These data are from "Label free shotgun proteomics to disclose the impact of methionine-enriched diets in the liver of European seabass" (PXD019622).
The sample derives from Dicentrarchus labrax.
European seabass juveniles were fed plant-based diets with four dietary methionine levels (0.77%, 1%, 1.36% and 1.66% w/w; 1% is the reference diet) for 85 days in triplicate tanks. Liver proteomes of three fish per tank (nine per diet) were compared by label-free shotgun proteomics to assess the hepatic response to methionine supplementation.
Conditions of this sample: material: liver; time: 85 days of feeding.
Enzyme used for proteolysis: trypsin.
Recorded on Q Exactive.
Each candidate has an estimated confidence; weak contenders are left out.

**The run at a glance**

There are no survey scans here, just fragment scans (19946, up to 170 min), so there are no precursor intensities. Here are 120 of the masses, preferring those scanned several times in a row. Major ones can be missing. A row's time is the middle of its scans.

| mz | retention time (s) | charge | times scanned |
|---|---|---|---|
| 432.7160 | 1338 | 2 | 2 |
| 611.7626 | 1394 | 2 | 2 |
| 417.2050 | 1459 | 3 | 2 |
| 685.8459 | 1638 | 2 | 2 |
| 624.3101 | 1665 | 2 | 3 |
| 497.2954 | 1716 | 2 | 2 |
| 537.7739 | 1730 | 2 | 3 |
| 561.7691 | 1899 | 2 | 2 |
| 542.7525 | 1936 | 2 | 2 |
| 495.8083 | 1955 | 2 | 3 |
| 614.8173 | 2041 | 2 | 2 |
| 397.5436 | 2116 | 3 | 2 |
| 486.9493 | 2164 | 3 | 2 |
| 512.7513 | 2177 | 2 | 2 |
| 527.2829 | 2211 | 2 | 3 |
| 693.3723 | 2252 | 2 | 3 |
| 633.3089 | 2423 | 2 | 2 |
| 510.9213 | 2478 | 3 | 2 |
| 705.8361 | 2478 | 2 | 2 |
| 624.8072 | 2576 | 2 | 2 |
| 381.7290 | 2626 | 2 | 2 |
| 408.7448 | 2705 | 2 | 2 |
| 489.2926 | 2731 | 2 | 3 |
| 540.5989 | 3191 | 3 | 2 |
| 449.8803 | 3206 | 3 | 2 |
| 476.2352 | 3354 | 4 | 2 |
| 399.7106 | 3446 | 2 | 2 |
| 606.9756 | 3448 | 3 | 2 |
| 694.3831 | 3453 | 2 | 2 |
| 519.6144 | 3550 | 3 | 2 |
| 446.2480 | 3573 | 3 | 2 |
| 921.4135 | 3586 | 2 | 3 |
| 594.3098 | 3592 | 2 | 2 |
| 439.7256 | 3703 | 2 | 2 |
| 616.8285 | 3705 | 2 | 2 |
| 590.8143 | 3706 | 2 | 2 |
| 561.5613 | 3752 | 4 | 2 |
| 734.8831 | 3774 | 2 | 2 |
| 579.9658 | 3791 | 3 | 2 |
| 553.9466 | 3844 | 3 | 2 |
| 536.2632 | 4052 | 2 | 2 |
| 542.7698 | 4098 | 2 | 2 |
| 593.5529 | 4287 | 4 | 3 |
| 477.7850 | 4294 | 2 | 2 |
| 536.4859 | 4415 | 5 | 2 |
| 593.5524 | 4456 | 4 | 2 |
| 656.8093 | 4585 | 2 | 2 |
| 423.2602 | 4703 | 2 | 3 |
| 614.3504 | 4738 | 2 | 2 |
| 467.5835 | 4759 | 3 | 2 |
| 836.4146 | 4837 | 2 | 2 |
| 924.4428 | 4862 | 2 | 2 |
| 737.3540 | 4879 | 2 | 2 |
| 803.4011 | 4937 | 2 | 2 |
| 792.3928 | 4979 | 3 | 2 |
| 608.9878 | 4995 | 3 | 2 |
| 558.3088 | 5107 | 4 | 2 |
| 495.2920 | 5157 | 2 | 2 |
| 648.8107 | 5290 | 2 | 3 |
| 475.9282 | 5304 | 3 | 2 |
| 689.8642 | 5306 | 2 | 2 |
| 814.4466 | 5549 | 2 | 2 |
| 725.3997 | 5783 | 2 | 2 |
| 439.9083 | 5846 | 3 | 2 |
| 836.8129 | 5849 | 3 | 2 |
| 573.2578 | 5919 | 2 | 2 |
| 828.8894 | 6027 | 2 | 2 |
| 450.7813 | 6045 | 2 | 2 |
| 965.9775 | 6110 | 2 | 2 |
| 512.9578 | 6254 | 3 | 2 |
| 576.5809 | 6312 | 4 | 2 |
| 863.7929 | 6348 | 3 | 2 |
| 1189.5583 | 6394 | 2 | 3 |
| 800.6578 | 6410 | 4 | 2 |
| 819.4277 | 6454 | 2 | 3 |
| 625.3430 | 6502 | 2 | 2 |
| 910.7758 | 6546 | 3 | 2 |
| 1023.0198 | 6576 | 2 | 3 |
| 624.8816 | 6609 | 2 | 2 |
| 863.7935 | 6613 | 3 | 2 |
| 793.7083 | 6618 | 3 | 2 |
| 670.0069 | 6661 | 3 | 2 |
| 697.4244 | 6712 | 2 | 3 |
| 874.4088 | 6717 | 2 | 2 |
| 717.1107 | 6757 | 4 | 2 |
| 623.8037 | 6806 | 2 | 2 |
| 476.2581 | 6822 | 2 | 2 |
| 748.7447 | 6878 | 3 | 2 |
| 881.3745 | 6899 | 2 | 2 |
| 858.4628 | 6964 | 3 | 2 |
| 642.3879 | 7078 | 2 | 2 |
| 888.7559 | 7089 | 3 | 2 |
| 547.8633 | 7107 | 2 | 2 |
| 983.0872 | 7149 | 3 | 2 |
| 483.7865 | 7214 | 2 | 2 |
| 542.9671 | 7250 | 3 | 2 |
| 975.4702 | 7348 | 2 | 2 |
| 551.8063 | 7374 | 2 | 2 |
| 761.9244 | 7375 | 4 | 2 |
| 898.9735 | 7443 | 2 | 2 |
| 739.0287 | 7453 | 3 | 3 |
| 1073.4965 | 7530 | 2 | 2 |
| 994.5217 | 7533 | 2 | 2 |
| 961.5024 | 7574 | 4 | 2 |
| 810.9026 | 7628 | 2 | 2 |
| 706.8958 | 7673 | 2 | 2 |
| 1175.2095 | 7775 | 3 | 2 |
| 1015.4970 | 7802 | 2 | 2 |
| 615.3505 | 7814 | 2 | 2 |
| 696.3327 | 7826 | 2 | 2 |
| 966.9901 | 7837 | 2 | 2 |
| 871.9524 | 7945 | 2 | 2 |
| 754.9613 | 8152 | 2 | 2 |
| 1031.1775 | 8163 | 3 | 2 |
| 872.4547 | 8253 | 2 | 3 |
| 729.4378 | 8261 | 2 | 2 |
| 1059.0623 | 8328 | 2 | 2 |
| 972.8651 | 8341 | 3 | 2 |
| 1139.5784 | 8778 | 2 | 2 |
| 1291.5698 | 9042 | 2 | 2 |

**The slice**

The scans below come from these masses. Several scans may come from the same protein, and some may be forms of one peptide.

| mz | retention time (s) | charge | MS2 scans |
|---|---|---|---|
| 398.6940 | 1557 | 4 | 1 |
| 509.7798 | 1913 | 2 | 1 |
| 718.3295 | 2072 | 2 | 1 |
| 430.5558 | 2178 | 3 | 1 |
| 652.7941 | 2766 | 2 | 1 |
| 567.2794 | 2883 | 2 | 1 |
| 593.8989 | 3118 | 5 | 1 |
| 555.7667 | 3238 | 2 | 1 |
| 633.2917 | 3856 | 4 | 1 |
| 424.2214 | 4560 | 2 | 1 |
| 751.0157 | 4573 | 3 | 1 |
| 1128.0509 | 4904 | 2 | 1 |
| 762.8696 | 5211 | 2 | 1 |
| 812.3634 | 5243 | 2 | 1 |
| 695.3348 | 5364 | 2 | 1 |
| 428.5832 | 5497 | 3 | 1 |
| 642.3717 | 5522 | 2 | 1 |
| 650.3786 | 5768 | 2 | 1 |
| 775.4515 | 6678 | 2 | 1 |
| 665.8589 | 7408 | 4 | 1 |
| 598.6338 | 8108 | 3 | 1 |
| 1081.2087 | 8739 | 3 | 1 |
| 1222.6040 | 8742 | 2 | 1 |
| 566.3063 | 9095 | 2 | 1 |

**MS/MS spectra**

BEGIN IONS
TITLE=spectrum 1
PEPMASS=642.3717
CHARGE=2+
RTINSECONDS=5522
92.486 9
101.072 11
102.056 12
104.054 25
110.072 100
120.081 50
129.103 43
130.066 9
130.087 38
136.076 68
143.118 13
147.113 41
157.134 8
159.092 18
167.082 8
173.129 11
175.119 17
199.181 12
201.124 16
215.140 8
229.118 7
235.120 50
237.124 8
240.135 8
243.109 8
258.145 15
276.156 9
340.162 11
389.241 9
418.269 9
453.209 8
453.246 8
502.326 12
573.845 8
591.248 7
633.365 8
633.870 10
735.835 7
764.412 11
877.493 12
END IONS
Match: HPSLSFILLEK
ID confidence: firm
Source protein: L-2-hydroxyglutarate dehydrogenase, mitochondrial (l2hgdh, A0A8C4IQ18)
Peak assignments:
- H immonium, 110.072
- F immonium, 120.081
- b2, 235.120
- y1-H2O, 129.103
- y1, 147.113
- y1-NH3, 130.087
- int(SL), 201.124
- y2-H2O, 258.145
- E immonium, 102.056
- b8-H2O, 877.493
- y4, 502.326
- b7-H2O, 764.412
- int(SL-CO), 173.129
- precursor-H2O^2+ isotope, 633.870
- y2, 276.156
- y3, 389.241
- precursor-H2O^2+, 633.365
- y10^2+, 573.845

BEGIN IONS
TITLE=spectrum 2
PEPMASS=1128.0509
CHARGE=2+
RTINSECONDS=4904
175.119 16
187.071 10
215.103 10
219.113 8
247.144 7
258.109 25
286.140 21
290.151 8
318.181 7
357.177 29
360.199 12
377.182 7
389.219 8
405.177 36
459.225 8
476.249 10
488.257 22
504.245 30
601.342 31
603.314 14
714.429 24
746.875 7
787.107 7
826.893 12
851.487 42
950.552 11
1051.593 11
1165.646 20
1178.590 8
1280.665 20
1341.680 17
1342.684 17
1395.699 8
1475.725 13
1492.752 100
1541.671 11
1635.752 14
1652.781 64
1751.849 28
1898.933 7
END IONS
Match: VDAAFVC(cam)PDDNTVHIIQGQR
ID confidence: firm
Source protein: Hemopexin (hpxb, A0A8C4HWD1)
Peak assignments:
- y13, 1492.752
- y14, 1652.781
- y7, 851.487
- int(DAAF), 405.177
- y5, 601.342
- b5, 504.245
- b4, 357.177
- y15, 1751.849
- int(DAA), 258.109
- y6, 714.429
- y4, 488.257
- b3, 286.140
- y10, 1165.646
- y11, 1280.665
- y1, 175.119
- b6, 603.314
- y14-NH3, 1635.752
- y13-NH3, 1475.725
- y14^2+, 826.893
- y3, 360.199
- y8, 950.552
- b14, 1541.671
- y9, 1051.593
- a5, 476.249
- int(DA), 187.071
- b2, 215.103
- int(AF), 219.113
- int(AAF), 290.151
- y12, 1395.699
- int(AAFV), 389.219
- int(AFV), 318.181
- y16, 1898.933
- int(FV), 247.144
- y13^2+, 746.875

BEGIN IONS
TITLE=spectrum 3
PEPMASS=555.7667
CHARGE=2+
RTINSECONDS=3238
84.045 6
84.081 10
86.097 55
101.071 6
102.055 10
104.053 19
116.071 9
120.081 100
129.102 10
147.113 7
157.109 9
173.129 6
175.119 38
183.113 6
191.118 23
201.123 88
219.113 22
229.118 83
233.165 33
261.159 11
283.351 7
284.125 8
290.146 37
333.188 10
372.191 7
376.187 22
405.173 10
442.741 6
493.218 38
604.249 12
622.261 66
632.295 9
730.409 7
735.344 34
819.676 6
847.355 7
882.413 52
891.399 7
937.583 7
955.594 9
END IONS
Match: unidentified

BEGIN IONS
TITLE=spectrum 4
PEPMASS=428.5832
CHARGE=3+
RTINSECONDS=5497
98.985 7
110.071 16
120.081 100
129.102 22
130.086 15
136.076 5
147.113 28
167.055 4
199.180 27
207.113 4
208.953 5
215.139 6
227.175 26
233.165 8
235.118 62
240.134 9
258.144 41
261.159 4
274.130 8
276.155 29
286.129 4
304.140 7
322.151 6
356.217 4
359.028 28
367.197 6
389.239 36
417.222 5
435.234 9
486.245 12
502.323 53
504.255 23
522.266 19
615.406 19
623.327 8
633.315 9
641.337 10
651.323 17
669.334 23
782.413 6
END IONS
The same neutral mass as scan 1, at another charge and at about the same time. Shared peaks include that scan's b2, y1, y2, y3 and y4.
Match: HPSLSFILLEK
ID confidence: firm
Source protein: L-2-hydroxyglutarate dehydrogenase, mitochondrial (l2hgdh, A0A8C4IQ18)
Peak assignments:
- F immonium, 120.081
- b2, 235.118
- y4, 502.323
- y2-H2O, 258.144
- y3, 389.239
- y2, 276.155
- y1, 147.113
- int(IL-CO), 199.180
- int(IL), 227.175
- b5-H2O, 504.255
- b6, 669.334
- y1-H2O, 129.102
- y5, 615.406
- b5, 522.266
- b6-H2O, 651.323
- H immonium, 110.071
- y1-NH3, 130.086
- a6, 641.337
- b4, 435.234
- int(FI-CO), 233.165
- b3-H2O, 304.140
- b3, 322.151
- b7, 782.413
- b4-H2O, 417.222
- int(LLE), 356.217
- int(FI), 261.159

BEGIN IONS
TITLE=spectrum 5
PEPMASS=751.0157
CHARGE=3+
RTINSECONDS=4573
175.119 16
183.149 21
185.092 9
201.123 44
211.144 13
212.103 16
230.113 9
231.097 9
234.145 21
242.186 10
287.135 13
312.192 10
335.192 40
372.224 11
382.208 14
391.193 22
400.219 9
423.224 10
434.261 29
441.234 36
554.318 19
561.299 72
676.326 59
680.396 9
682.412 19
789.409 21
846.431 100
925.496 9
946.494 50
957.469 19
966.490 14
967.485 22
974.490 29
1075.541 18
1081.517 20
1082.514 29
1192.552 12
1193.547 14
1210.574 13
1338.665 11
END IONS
Match: GTAGLN(deam)GTDGETTTQGLDGLSER
ID confidence: good
Source protein: Fructose-bisphosphate aldolase (aldob, A0A8C4EGH7)
Peak assignments:
- y8, 846.431
- y5, 561.299
- y6, 676.326
- int(LS), 201.123
- y9, 974.490
- y3, 391.193
- y7, 789.409
- y9-NH3, 957.469
- y10, 1075.541
- y1, 175.119
- b3-H2O, 212.103
- b5-H2O, 382.208
- b4, 287.135
- a5, 372.224
- b5, 400.219
- b3, 230.113
- int(ET), 231.097

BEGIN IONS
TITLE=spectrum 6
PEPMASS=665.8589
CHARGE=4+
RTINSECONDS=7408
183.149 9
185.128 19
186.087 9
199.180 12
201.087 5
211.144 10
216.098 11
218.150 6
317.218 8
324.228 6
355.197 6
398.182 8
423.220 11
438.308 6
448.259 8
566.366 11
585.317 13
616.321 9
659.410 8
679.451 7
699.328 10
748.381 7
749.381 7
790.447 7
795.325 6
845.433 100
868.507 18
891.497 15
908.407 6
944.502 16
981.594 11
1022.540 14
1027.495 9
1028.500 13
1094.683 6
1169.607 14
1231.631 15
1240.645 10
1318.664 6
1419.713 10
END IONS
Match: ALTSPLLILHAEDDNIVPYHMGLK
ID confidence: good
Source protein: Abhydrolase domain-containing protein 12 (A0A8C4NZ91)
Peak assignments:
- y7, 845.433
- b2, 185.128
- y8, 944.502
- y5, 585.317
- y7^2+, 423.220
- int(PYHMGL), 699.328
- y4, 448.259
- int(PYH), 398.182
- y3, 317.218
- y6, 748.381
- b4-H2O, 355.197
- int(PLL), 324.228

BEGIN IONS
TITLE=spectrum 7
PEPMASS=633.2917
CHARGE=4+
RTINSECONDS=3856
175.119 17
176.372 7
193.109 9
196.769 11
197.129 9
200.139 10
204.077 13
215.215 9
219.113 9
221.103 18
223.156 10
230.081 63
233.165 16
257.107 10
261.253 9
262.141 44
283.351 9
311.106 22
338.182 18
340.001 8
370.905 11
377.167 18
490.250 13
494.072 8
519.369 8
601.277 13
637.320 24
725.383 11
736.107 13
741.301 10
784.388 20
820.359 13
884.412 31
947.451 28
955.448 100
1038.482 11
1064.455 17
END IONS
Match: M(ox)HNIDNPDKHDHIYFFLDDK
ID confidence: good
Source protein: Hemopexin (hpxb, A0A8C4HWD1)
Peak assignments:
- y2, 262.141
- y7, 947.451
- y5, 637.320
- y6, 784.388
- b2-CH4SO, 221.103
- y3, 377.167
- b9-NH3, 1064.455
- y4, 490.250
- a2, 257.107
- b6, 741.301

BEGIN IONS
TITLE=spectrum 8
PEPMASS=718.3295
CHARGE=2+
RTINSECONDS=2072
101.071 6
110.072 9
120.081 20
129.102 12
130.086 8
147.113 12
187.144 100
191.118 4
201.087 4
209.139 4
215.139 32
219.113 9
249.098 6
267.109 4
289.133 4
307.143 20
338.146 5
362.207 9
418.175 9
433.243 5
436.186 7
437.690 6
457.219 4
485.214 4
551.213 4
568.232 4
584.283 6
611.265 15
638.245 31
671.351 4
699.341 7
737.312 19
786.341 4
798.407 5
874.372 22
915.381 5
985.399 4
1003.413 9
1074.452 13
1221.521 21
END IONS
Match: TIFAEHVSDEC(cam)K
ID confidence: firm
Source protein: Large ribosomal subunit protein uL3 (rpl3, A0A8C4I257)
Peak assignments:
- a2, 187.144
- b2, 215.139
- y5, 638.245
- y7, 874.372
- y10, 1221.521
- F immonium, 120.081
- y2, 307.143
- y6, 737.312
- y10^2+, 611.265
- y9, 1074.452
- y1-H2O, 129.102
- y1, 147.113
- b3, 362.207
- H immonium, 110.072
- y3-H2O, 418.175
- y8, 1003.413
- int(FA), 219.113
- y1-NH3, 130.086
- b6, 699.341
- y3, 436.186
- int(EH-H2O), 249.098
- y7^2+, 437.690
- int(AEH), 338.146
- b4, 433.243
- b7, 798.407
- y2-H2O, 289.133
- int(FAEH), 485.214
- y4, 551.213
- y8-H2O, 985.399
- a6, 671.351
- int(AE), 201.087
- int(EH), 267.109
- int(FA-CO), 191.118

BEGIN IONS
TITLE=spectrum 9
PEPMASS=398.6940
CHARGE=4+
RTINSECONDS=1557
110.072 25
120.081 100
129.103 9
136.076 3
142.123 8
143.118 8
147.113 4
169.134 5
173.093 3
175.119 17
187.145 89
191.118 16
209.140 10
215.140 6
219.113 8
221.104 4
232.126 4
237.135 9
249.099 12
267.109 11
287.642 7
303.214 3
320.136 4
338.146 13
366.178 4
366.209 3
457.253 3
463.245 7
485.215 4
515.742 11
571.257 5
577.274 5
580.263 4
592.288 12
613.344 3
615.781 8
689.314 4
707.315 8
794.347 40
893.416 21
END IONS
Compared with scan 8, this peptide measures about 156.10 Da heavier. The peaks in common include that scan's b2. Shifted by that mass: that scan's y1 to 303.214 (y2 here), y2 to 463.245 (y3 here), y3 to 592.288 (y4 here), y4 to 707.315 (y5 here), y5 to 794.347 (y6 here).
Match: TIFAEHVSDEC(cam)KR
ID confidence: firm
Source protein: Large ribosomal subunit protein uL3 (rpl3, A0A8C4I257)
Peak assignments:
- F immonium, 120.081
- a2, 187.145
- y6, 794.347
- H immonium, 110.072
- y7, 893.416
- y1, 175.119
- int(FA-CO), 191.118
- int(AEH), 338.146
- int(EH-H2O), 249.099
- y4, 592.288
- y8^2+, 515.742
- int(EH), 267.109
- int(HV-CO), 209.140
- int(HV), 237.135
- y10^2+, 615.781
- int(FA), 219.113
- y5, 707.315
- y3, 463.245
- y4-H2O^2+, 287.642
- b2, 215.140
- y9-H2O^2+, 571.257
- y9^2+, 580.263
- y11^2+, 689.314
- int(AEH-H2O), 320.136
- int(FAEH), 485.215
- y3^2+, 232.126
- int(EHV), 366.178
- y2, 303.214

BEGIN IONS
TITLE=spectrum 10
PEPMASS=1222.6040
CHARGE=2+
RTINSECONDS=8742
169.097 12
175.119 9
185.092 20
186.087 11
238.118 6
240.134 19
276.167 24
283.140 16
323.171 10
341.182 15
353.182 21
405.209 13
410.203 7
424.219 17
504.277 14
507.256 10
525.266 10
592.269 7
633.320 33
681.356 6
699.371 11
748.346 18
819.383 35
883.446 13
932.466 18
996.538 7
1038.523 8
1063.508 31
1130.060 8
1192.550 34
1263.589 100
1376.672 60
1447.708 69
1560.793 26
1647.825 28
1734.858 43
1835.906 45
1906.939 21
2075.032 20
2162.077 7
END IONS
Match: NAPSPAATSSLAIAEMIADEVETR
ID confidence: firm
Source protein: L-2-hydroxyglutarate dehydrogenase, mitochondrial (l2hgdh, A0A8C4IQ18)
Peak assignments:
- y11, 1263.589
- y13, 1447.708
- y12, 1376.672
- y17, 1835.906
- y16, 1734.858
- y7, 819.383
- y10, 1192.550
- y5, 633.320
- y9, 1063.508
- y15, 1647.825
- y14, 1560.793
- y2, 276.167
- y18, 1906.939
- int(APSP), 353.182
- y20, 2075.032
- int(PS), 185.092
- int(PAA), 240.134
- y8, 932.466
- y6, 748.346
- int(PSPAA), 424.219
- b3, 283.140
- int(PAAT), 341.182
- y4, 504.277
- y3, 405.209
- int(AP), 169.097
- b2, 186.087
- int(PSPAAT), 525.266
- y1, 175.119
- y22^2+, 1130.060
- b7-NH3, 592.269
- y21, 2162.077

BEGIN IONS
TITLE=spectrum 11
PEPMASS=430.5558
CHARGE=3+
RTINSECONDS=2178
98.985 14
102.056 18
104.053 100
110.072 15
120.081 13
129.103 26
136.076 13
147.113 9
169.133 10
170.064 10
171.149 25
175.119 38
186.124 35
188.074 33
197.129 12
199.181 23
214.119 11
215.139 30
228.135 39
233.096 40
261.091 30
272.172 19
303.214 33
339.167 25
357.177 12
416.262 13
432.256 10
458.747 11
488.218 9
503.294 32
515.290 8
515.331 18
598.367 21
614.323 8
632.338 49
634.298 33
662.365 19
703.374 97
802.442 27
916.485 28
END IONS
Match: MEINVAEAEKR
ID confidence: firm
Source protein: PX domain-containing protein (snx4, A0A8C4EZA6)
Peak assignments:
- M immonium, 104.053
- y6, 703.374
- y5, 632.338
- a2, 233.096
- int(IN), 228.135
- y1, 175.119
- int(NV-CO), 186.124
- y2, 303.214
- y4, 503.294
- b2, 261.091
- y8, 916.485
- y7, 802.442
- int(EIN-H2O), 339.167
- E immonium, 102.056
- int(EIN), 357.177
- y8^2+, 458.747
- int(NV), 214.119
- y3, 432.256
- b4, 488.218
- y5-H2O, 614.323
- y9^2+, 515.290

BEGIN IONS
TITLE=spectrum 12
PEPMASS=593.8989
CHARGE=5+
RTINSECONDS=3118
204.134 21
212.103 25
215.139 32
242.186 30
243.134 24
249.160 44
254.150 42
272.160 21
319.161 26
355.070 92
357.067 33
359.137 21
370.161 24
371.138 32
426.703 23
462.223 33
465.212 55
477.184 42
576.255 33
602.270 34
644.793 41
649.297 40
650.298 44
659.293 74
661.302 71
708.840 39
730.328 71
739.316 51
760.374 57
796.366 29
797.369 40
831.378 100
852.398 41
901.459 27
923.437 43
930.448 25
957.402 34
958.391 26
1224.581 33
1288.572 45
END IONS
Match: ALSDHHVYLEGTLLKPNM(ox)VTAGHSC(cam)AK
ID confidence: good
Source protein: Fructose-bisphosphate aldolase (aldob, A0A8C4EGH7)
Peak assignments:
- y8, 831.378
- y6, 659.293
- b6, 661.302
- y7, 730.328
- b7, 760.374
- y4, 465.212
- y12, 1288.572
- b8, 923.437
- int(SDHH), 477.184
- b3-H2O, 254.150
- y12^2+, 644.793
- y13^2+, 708.840
- y5, 602.270
- b8^2+, 462.223
- y12-CH4SO, 1224.581
- int(TL), 215.139
- int(LK), 242.186
- int(PN), 212.103
- y9, 930.448
- int(LE), 243.134
- b3, 272.160
- int(PNM(ox)), 359.137

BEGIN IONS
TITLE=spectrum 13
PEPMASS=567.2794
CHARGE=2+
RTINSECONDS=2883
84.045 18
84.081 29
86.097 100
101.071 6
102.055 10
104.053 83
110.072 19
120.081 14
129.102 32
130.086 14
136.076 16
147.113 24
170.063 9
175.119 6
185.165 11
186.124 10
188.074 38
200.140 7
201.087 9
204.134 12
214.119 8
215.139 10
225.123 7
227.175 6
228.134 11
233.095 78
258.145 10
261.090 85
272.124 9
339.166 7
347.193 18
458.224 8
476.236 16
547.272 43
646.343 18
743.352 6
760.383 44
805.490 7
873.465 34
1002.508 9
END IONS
Compared with scan 11, this peptide measures about 156.10 Da lighter. Recurring here: that scan's b2. Shifted by that mass: scan 11's y2 to 147.113 (y1 here), y4 to 347.193 (y3 here), y5 to 476.236 (y4 here), y6 to 547.272 (y5 here), y7 to 646.343 (y6 here).
Match: MEINVAEAEK
ID confidence: firm
Source protein: PX domain-containing protein (snx4, A0A8C4EZA6)
Peak assignments:
- L/I immonium, 86.097
- b2, 261.090
- M immonium, 104.053
- a2, 233.095
- y7, 760.383
- y5, 547.272
- y8, 873.465
- y1-H2O, 129.102
- K-NH3 immonium, 84.081
- y1, 147.113
- E-H2O immonium, 84.045
- y3, 347.193
- y6, 646.343
- y4, 476.236
- y1-NH3, 130.086
- int(IN), 228.134
- int(NV-CO), 186.124
- y2-H2O, 258.145
- E immonium, 102.055
- int(AE), 201.087
- y9, 1002.508
- int(AEA), 272.124
- y4-H2O, 458.224
- int(NV), 214.119
- int(IN-CO), 200.140
- y7-NH3, 743.352

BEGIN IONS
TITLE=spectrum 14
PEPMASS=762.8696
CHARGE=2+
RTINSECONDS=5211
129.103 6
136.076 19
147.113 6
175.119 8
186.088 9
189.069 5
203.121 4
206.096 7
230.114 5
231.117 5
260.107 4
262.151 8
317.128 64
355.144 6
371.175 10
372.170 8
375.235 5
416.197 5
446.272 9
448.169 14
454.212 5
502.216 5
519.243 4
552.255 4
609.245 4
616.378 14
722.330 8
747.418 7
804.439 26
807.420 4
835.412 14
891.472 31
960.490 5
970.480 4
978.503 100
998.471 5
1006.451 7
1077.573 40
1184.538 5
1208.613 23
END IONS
Match: MGQMVSSGMGLALSR
ID confidence: firm
Source protein: Perilipin (plin3, A0A8P4KHG9)
Peak assignments:
- y10, 978.503
- b3, 317.128
- y11, 1077.573
- y9, 891.472
- y8, 804.439
- y12, 1208.613
- y6, 616.378
- b4, 448.169
- int(GQ), 186.088
- y4, 446.272
- y2, 262.151
- y1, 175.119
- y7, 747.418
- int(MV), 231.117
- y3, 375.235
- y10-H2O, 960.490
- int(GQMV), 416.197
- b2, 189.069
- int(MV-CO), 203.121
- int(QM), 260.107
Another precursor seems to contribute: YRC(cam)ELLYEGPGDDEAAMGIK (3+), giving y1 147.113, b4 609.245, b5 722.330, b6 835.412, b7 998.471, y10 1006.451, b9 1184.538

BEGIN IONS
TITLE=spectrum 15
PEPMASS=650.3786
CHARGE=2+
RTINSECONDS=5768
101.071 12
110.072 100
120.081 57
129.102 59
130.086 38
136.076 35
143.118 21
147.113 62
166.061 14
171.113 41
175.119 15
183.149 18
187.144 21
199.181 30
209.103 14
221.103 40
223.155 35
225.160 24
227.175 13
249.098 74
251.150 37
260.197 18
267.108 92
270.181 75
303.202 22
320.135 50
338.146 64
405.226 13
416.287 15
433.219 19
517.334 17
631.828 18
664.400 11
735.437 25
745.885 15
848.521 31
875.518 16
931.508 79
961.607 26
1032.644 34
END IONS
Match: GLVVPTLGTDSLK
ID confidence: good
Source protein: Bridge-like lipid transfer protein family member 3B (bltp3b, A0A8C4IVL5)
Peak assignments:
- y9, 931.508
- b3, 270.181
- y1, 147.113
- y1-H2O, 129.102
- b2, 171.113
- y1-NH3, 130.086
- a2, 143.118
- y2, 260.197
Another precursor seems to contribute: EHALLAFTLGVK (2+), giving b2 267.108, y3 303.202, b3 338.146, y4 416.287, y5 517.334, y6 664.400, y7 735.437, y8 848.521, y9 961.607, y10 1032.644

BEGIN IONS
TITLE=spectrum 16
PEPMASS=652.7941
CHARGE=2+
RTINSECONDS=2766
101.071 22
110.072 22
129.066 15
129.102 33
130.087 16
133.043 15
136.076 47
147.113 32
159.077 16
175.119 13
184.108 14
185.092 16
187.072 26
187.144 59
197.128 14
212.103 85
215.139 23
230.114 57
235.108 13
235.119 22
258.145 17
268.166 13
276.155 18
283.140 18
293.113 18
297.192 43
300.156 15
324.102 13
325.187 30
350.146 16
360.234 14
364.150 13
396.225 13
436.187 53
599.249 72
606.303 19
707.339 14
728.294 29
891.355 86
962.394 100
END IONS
Match: GATLAYEYC(cam)EK
ID confidence: firm
Source protein: L-2-hydroxyglutarate dehydrogenase, mitochondrial (l2hgdh, A0A8C4IQ18)
Peak assignments:
- y7, 962.394
- y6, 891.355
- b3-H2O, 212.103
- y4, 599.249
- int(TL-CO), 187.144
- b3, 230.114
- y3, 436.187
- Y immonium, 136.076
- y1-H2O, 129.102
- y1, 147.113
- b4-H2O, 325.187
- y5, 728.294
- int(TL), 215.139
- a2, 101.071
- int(YE), 293.113
- y2, 276.155
- y2-H2O, 258.145
- y1-NH3, 130.087
- b2, 129.066
- C(cam) immonium, 133.043
- int(TL-H2O), 197.128
- int(AYE), 364.150
- b5-H2O, 396.225
- int(YC(cam)), 324.102
- int(AY), 235.108

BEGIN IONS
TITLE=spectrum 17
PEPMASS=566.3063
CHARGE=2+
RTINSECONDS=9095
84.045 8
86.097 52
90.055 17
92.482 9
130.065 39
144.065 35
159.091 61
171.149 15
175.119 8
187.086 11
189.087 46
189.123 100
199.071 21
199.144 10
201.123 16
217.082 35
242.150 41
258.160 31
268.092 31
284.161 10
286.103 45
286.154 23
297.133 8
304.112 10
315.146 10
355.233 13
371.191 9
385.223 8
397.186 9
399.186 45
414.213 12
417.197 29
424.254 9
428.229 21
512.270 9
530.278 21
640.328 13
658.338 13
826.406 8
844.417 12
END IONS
Match: DTSILQWVVA
ID confidence: firm
Source protein: Echinoderm microtubule-associated protein-like 2 (eml2, A0A8C4F4L2)
Peak assignments:
- y2, 189.123
- W immonium, 159.091
- L/I immonium, 86.097
- a2, 189.087
- b3-H2O, 286.103
- b4-H2O, 399.186
- int(LQ), 242.150
- b2, 217.082
- int(WV-CO), 258.160
- b4, 417.197
- int(WV), 286.154
- int(LQW), 428.229
- b2-H2O, 199.071
- b5, 530.278
- y1, 90.055
- int(SI), 201.123
- int(VV-CO), 171.149
- int(ILQ), 355.233
- b6, 658.338
- b6-H2O, 640.328
- b7, 844.417
- int(QWV), 414.213
- int(QW), 315.146
- b3, 304.112
- int(VV), 199.144
- b5-H2O, 512.270
- Q-NH3 immonium, 84.045
- b7-H2O, 826.406
- int(WVV), 385.223

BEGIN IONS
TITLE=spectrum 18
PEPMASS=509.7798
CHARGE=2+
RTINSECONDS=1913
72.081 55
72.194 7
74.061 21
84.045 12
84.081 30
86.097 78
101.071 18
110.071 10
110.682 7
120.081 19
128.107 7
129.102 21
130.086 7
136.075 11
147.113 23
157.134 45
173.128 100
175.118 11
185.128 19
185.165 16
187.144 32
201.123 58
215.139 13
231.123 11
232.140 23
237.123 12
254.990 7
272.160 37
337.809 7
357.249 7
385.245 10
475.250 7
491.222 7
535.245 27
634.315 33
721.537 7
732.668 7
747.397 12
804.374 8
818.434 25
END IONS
Match: TVAIVTSDGR
ID confidence: firm
Source protein: U6 snRNA-associated Sm-like protein LSm8 (LSM8, A0A8P4G5S1)
Peak assignments:
- a2, 173.128
- L/I immonium, 86.097
- b2, 201.123
- V immonium, 72.081
- int(AI-CO), 157.134
- b3, 272.160
- y6, 634.315
- y5, 535.245
- y8, 818.434
- y2, 232.140
- a1, 74.061
- int(AI), 185.128
- y7, 747.397
- y1, 175.118
- b4, 385.245
- a4, 357.249

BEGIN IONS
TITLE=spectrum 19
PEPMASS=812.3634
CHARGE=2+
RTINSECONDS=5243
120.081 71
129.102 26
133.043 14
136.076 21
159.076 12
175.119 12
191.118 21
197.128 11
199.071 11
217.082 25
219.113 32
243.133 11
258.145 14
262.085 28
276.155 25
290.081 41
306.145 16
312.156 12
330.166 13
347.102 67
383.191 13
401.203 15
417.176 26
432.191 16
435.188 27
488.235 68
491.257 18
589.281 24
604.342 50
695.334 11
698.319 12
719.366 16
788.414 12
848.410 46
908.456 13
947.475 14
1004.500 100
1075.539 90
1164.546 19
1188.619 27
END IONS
Match: C(cam)EGIEFDAITPDEK
ID confidence: good
Source protein: Hemopexin (hpxb, A0A8C4HWD1)
Peak assignments:
- F immonium, 120.081
- y4, 488.235
- b3, 347.102
- b2, 290.081
- a2, 262.085
- y1-H2O, 129.102
- y2, 276.155
- y5, 589.281
- y10, 1164.546
- int(DAIT), 401.203
- a1, 133.043
- y2-H2O, 258.145
Another precursor seems to contribute: FASEIAGVEDLGTTGR (2+), giving y1 175.119, b2 219.113, b3 306.145, b4 435.188, y5 491.257, y6 604.342, y7 719.366, y8 848.410, y9 947.475, y10 1004.500, y11 1075.539, y12 1188.619

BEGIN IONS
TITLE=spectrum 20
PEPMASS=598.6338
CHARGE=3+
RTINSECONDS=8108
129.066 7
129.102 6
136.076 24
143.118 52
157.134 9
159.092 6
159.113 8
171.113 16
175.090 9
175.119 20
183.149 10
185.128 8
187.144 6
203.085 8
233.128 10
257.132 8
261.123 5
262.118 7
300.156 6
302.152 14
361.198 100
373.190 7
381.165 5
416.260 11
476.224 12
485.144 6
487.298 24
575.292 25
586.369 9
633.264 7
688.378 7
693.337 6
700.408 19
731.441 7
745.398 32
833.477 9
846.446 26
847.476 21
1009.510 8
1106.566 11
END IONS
Match: GIMALDSPYTGIVDWR
ID confidence: firm
Source protein: L-2-hydroxyglutarate dehydrogenase, mitochondrial (l2hgdh, A0A8C4IQ18)
Peak assignments:
- y2, 361.198
- a2, 143.118
- y6, 745.398
- y7, 846.446
- y4, 575.292
- Y immonium, 136.076
- y1, 175.119
- b2, 171.113
- b3, 302.152
- y3, 476.224
- y9, 1106.566
- int(PY-CO), 233.128
- int(MA-CO), 175.090
- int(AL-CO), 157.134
- int(MA), 203.085
- int(AL), 185.128
- y8, 1009.510
- y5, 688.378
- b4, 373.190
- int(ALD), 300.156
- W immonium, 159.092
- int(PY), 261.123

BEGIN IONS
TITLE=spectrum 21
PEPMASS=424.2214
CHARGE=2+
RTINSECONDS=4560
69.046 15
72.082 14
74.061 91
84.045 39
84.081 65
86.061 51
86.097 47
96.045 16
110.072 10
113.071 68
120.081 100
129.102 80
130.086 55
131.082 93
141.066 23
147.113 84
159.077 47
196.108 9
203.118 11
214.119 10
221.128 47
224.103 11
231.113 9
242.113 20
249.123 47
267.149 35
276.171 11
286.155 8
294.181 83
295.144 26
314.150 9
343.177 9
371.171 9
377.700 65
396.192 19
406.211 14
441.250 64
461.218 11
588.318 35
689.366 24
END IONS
Match: GTTFFFK
ID confidence: firm
Source protein: Hemopexin (hpxb, A0A8C4HWD1)
Peak assignments:
- F immonium, 120.081
- a2, 131.082
- T immonium, 74.061
- y1, 147.113
- y2, 294.181
- y1-H2O, 129.102
- K-NH3 immonium, 84.081
- y3, 441.250
- y1-NH3, 130.086
- int(TF-CO), 221.128
- b2, 159.077
- int(TF), 249.123
- y4, 588.318
- int(FF-CO), 267.149
- int(FF), 295.144
- y5, 689.366
- b2-H2O, 141.066
- b3-H2O, 242.113
- int(TFF), 396.192
- y2-H2O, 276.171
- int(TF-H2O), 231.113

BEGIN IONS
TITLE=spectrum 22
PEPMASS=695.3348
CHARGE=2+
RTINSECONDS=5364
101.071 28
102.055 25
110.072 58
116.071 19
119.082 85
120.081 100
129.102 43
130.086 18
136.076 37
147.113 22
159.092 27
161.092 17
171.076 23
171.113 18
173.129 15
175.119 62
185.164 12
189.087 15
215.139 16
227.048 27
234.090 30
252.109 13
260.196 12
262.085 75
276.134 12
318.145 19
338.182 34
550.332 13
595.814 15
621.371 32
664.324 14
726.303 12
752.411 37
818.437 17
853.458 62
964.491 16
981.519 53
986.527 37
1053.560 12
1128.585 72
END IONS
Match: TC(cam)FQTMALVYR
ID confidence: firm
Source protein: Mitochondrial 2-oxodicarboxylate carrier (slc25a21, A0A8P4FWY8)
Peak assignments:
- F immonium, 120.081
- b2, 262.085
- y9, 1128.585
- y7, 853.458
- y1, 175.119
- y8, 981.519
- y6, 752.411
- Y immonium, 136.076
- y2, 338.182
- y5, 621.371
- a2, 234.090
- Q immonium, 101.071
- y8-NH3, 964.491
- y4, 550.332
- int(FQ), 276.134

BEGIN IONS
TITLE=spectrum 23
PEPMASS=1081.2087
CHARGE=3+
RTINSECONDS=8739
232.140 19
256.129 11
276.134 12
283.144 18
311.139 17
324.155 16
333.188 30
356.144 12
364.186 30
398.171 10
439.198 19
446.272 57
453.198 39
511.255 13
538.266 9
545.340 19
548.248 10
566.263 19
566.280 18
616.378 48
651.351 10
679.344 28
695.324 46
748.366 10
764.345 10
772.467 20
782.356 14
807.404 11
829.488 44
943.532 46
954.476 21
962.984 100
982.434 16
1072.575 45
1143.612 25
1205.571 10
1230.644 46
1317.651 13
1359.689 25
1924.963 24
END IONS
Match: SIYFQPASFYIPPEELESAENGGVAVLTGR
ID confidence: firm
Source protein: Apoptosis-inducing factor 1, mitochondrial (aifm1, A0A8C4I295)
Peak assignments:
- y19^2+, 962.984
- y4, 446.272
- y6, 616.378
- int(PPEELE), 695.324
- y10, 943.532
- y13, 1230.644
- y11, 1072.575
- y9, 829.488
- int(PPEE), 453.198
- y3, 333.188
- b3, 364.186
- int(PASFYI), 679.344
- y14, 1359.689
- y12, 1143.612
- y19, 1924.963
- y19-NH3^2+, 954.476
- y8, 772.467
- int(PASFY), 566.263
- y2, 232.140
- y5, 545.340
- int(YFQ), 439.198
- int(YF-CO), 283.144
- int(PPEEL), 566.280
- int(YF), 311.139
- int(PPE), 324.155
- b11, 1317.651
- b4, 511.255
- int(PEE), 356.144
- int(FQ), 276.134
- b7, 807.404
- int(PAS), 256.129
- int(SFY), 398.171

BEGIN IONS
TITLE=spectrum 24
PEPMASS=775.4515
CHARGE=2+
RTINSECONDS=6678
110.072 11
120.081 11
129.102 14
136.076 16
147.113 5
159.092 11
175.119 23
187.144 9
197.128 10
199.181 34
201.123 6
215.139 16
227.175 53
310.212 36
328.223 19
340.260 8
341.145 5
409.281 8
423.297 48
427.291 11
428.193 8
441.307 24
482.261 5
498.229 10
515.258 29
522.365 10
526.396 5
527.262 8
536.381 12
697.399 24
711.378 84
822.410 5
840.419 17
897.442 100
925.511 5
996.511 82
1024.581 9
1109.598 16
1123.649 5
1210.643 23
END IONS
Match: LLITIVGEPVPGADR
ID confidence: firm
Source protein: Galectin (lgals3a, A0A8C4IQQ3)
Peak assignments:
- y9, 897.442
- y7, 711.378
- y10, 996.511
- b2, 227.175
- b4-H2O, 423.297
- int(LIT-H2O), 310.212
- a2, 199.181
- y5, 515.258
- b4, 441.307
- y1, 175.119
- y12, 1210.643
- int(LIT), 328.223
- y8, 840.419
- int(IT), 215.139
- y11, 1109.598
- b5-H2O, 536.381
- int(ITIV), 427.291
- y5-NH3, 498.229
- int(PV), 197.128
- int(IT-CO), 187.144
- b3, 340.260
- int(PGAD), 341.145
- y8-H2O, 822.410

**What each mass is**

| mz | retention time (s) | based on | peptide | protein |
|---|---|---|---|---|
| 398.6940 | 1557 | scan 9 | TIFAEHVSDEC(cam)KR | rpl3 |
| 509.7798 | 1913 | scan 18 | TVAIVTSDGR | LSM8 |
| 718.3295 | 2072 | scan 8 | TIFAEHVSDEC(cam)K | rpl3 |
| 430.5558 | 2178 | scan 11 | MEINVAEAEKR | snx4 |
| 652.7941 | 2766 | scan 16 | GATLAYEYC(cam)EK | l2hgdh |
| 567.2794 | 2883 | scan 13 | MEINVAEAEK | snx4 |
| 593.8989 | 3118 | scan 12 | ALSDHHVYLEGTLLKPNM(ox)VTAGHSC(cam)AK | aldob |
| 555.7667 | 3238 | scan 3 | no label | - |
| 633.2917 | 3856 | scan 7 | M(ox)HNIDNPDKHDHIYFFLDDK | hpxb |
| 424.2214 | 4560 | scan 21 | GTTFFFK | hpxb |
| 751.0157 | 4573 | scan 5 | GTAGLN(deam)GTDGETTTQGLDGLSER | aldob |
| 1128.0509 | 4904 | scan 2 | VDAAFVC(cam)PDDNTVHIIQGQR | hpxb |
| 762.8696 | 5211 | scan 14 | MGQMVSSGMGLALSR | plin3 |
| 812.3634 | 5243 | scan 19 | C(cam)EGIEFDAITPDEK | hpxb |
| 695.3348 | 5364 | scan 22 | TC(cam)FQTMALVYR | slc25a21 |
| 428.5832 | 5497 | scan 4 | HPSLSFILLEK | l2hgdh |
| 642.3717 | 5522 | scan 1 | HPSLSFILLEK | l2hgdh |
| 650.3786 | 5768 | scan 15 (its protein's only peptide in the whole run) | GLVVPTLGTDSLK | bltp3b (rests on one peptide) |
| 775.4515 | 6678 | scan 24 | LLITIVGEPVPGADR | lgals3a |
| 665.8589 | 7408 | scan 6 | ALTSPLLILHAEDDNIVPYHMGLK | Abhydrolase domain-containing protein 12 (A0A8C4NZ91) |
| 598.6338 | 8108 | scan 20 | GIMALDSPYTGIVDWR | l2hgdh |
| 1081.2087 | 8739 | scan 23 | SIYFQPASFYIPPEELESAENGGVAVLTGR | aifm1 |
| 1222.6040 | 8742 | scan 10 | NAPSPAATSSLAIAEMIADEVETR | l2hgdh |
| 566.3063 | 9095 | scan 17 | DTSILQWVVA | eml2 |

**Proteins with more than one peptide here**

- Scans 1, 4, 10, 16 and 20: 4 peptides of L-2-hydroxyglutarate dehydrogenase, mitochondrial (l2hgdh, A0A8C4IQ18). These scans cover residues 84-94, 129-139, 194-209 and 450-473 of its 476 residues.
- Scans 2, 7, 19 and 21: 4 peptides of Hemopexin (hpxb, A0A8C4HWD1). These scans cover residues 55-75, 112-131 and 358-377 of its 449 residues.
- Scans 5 and 12: 2 peptides of Fructose-bisphosphate aldolase (aldob, A0A8C4EGH7). These scans cover residues 160-182 and 264-290 of its 412 residues.
- Scans 8 and 9: 2 peptides of Large ribosomal subunit protein uL3 (rpl3, A0A8C4I257). These scans cover residues 109-121 of its 408 residues.
- Scans 11 and 13: 2 peptides of PX domain-containing protein (snx4, A0A8C4EZA6). These scans cover residues 43-53 of its 438 residues.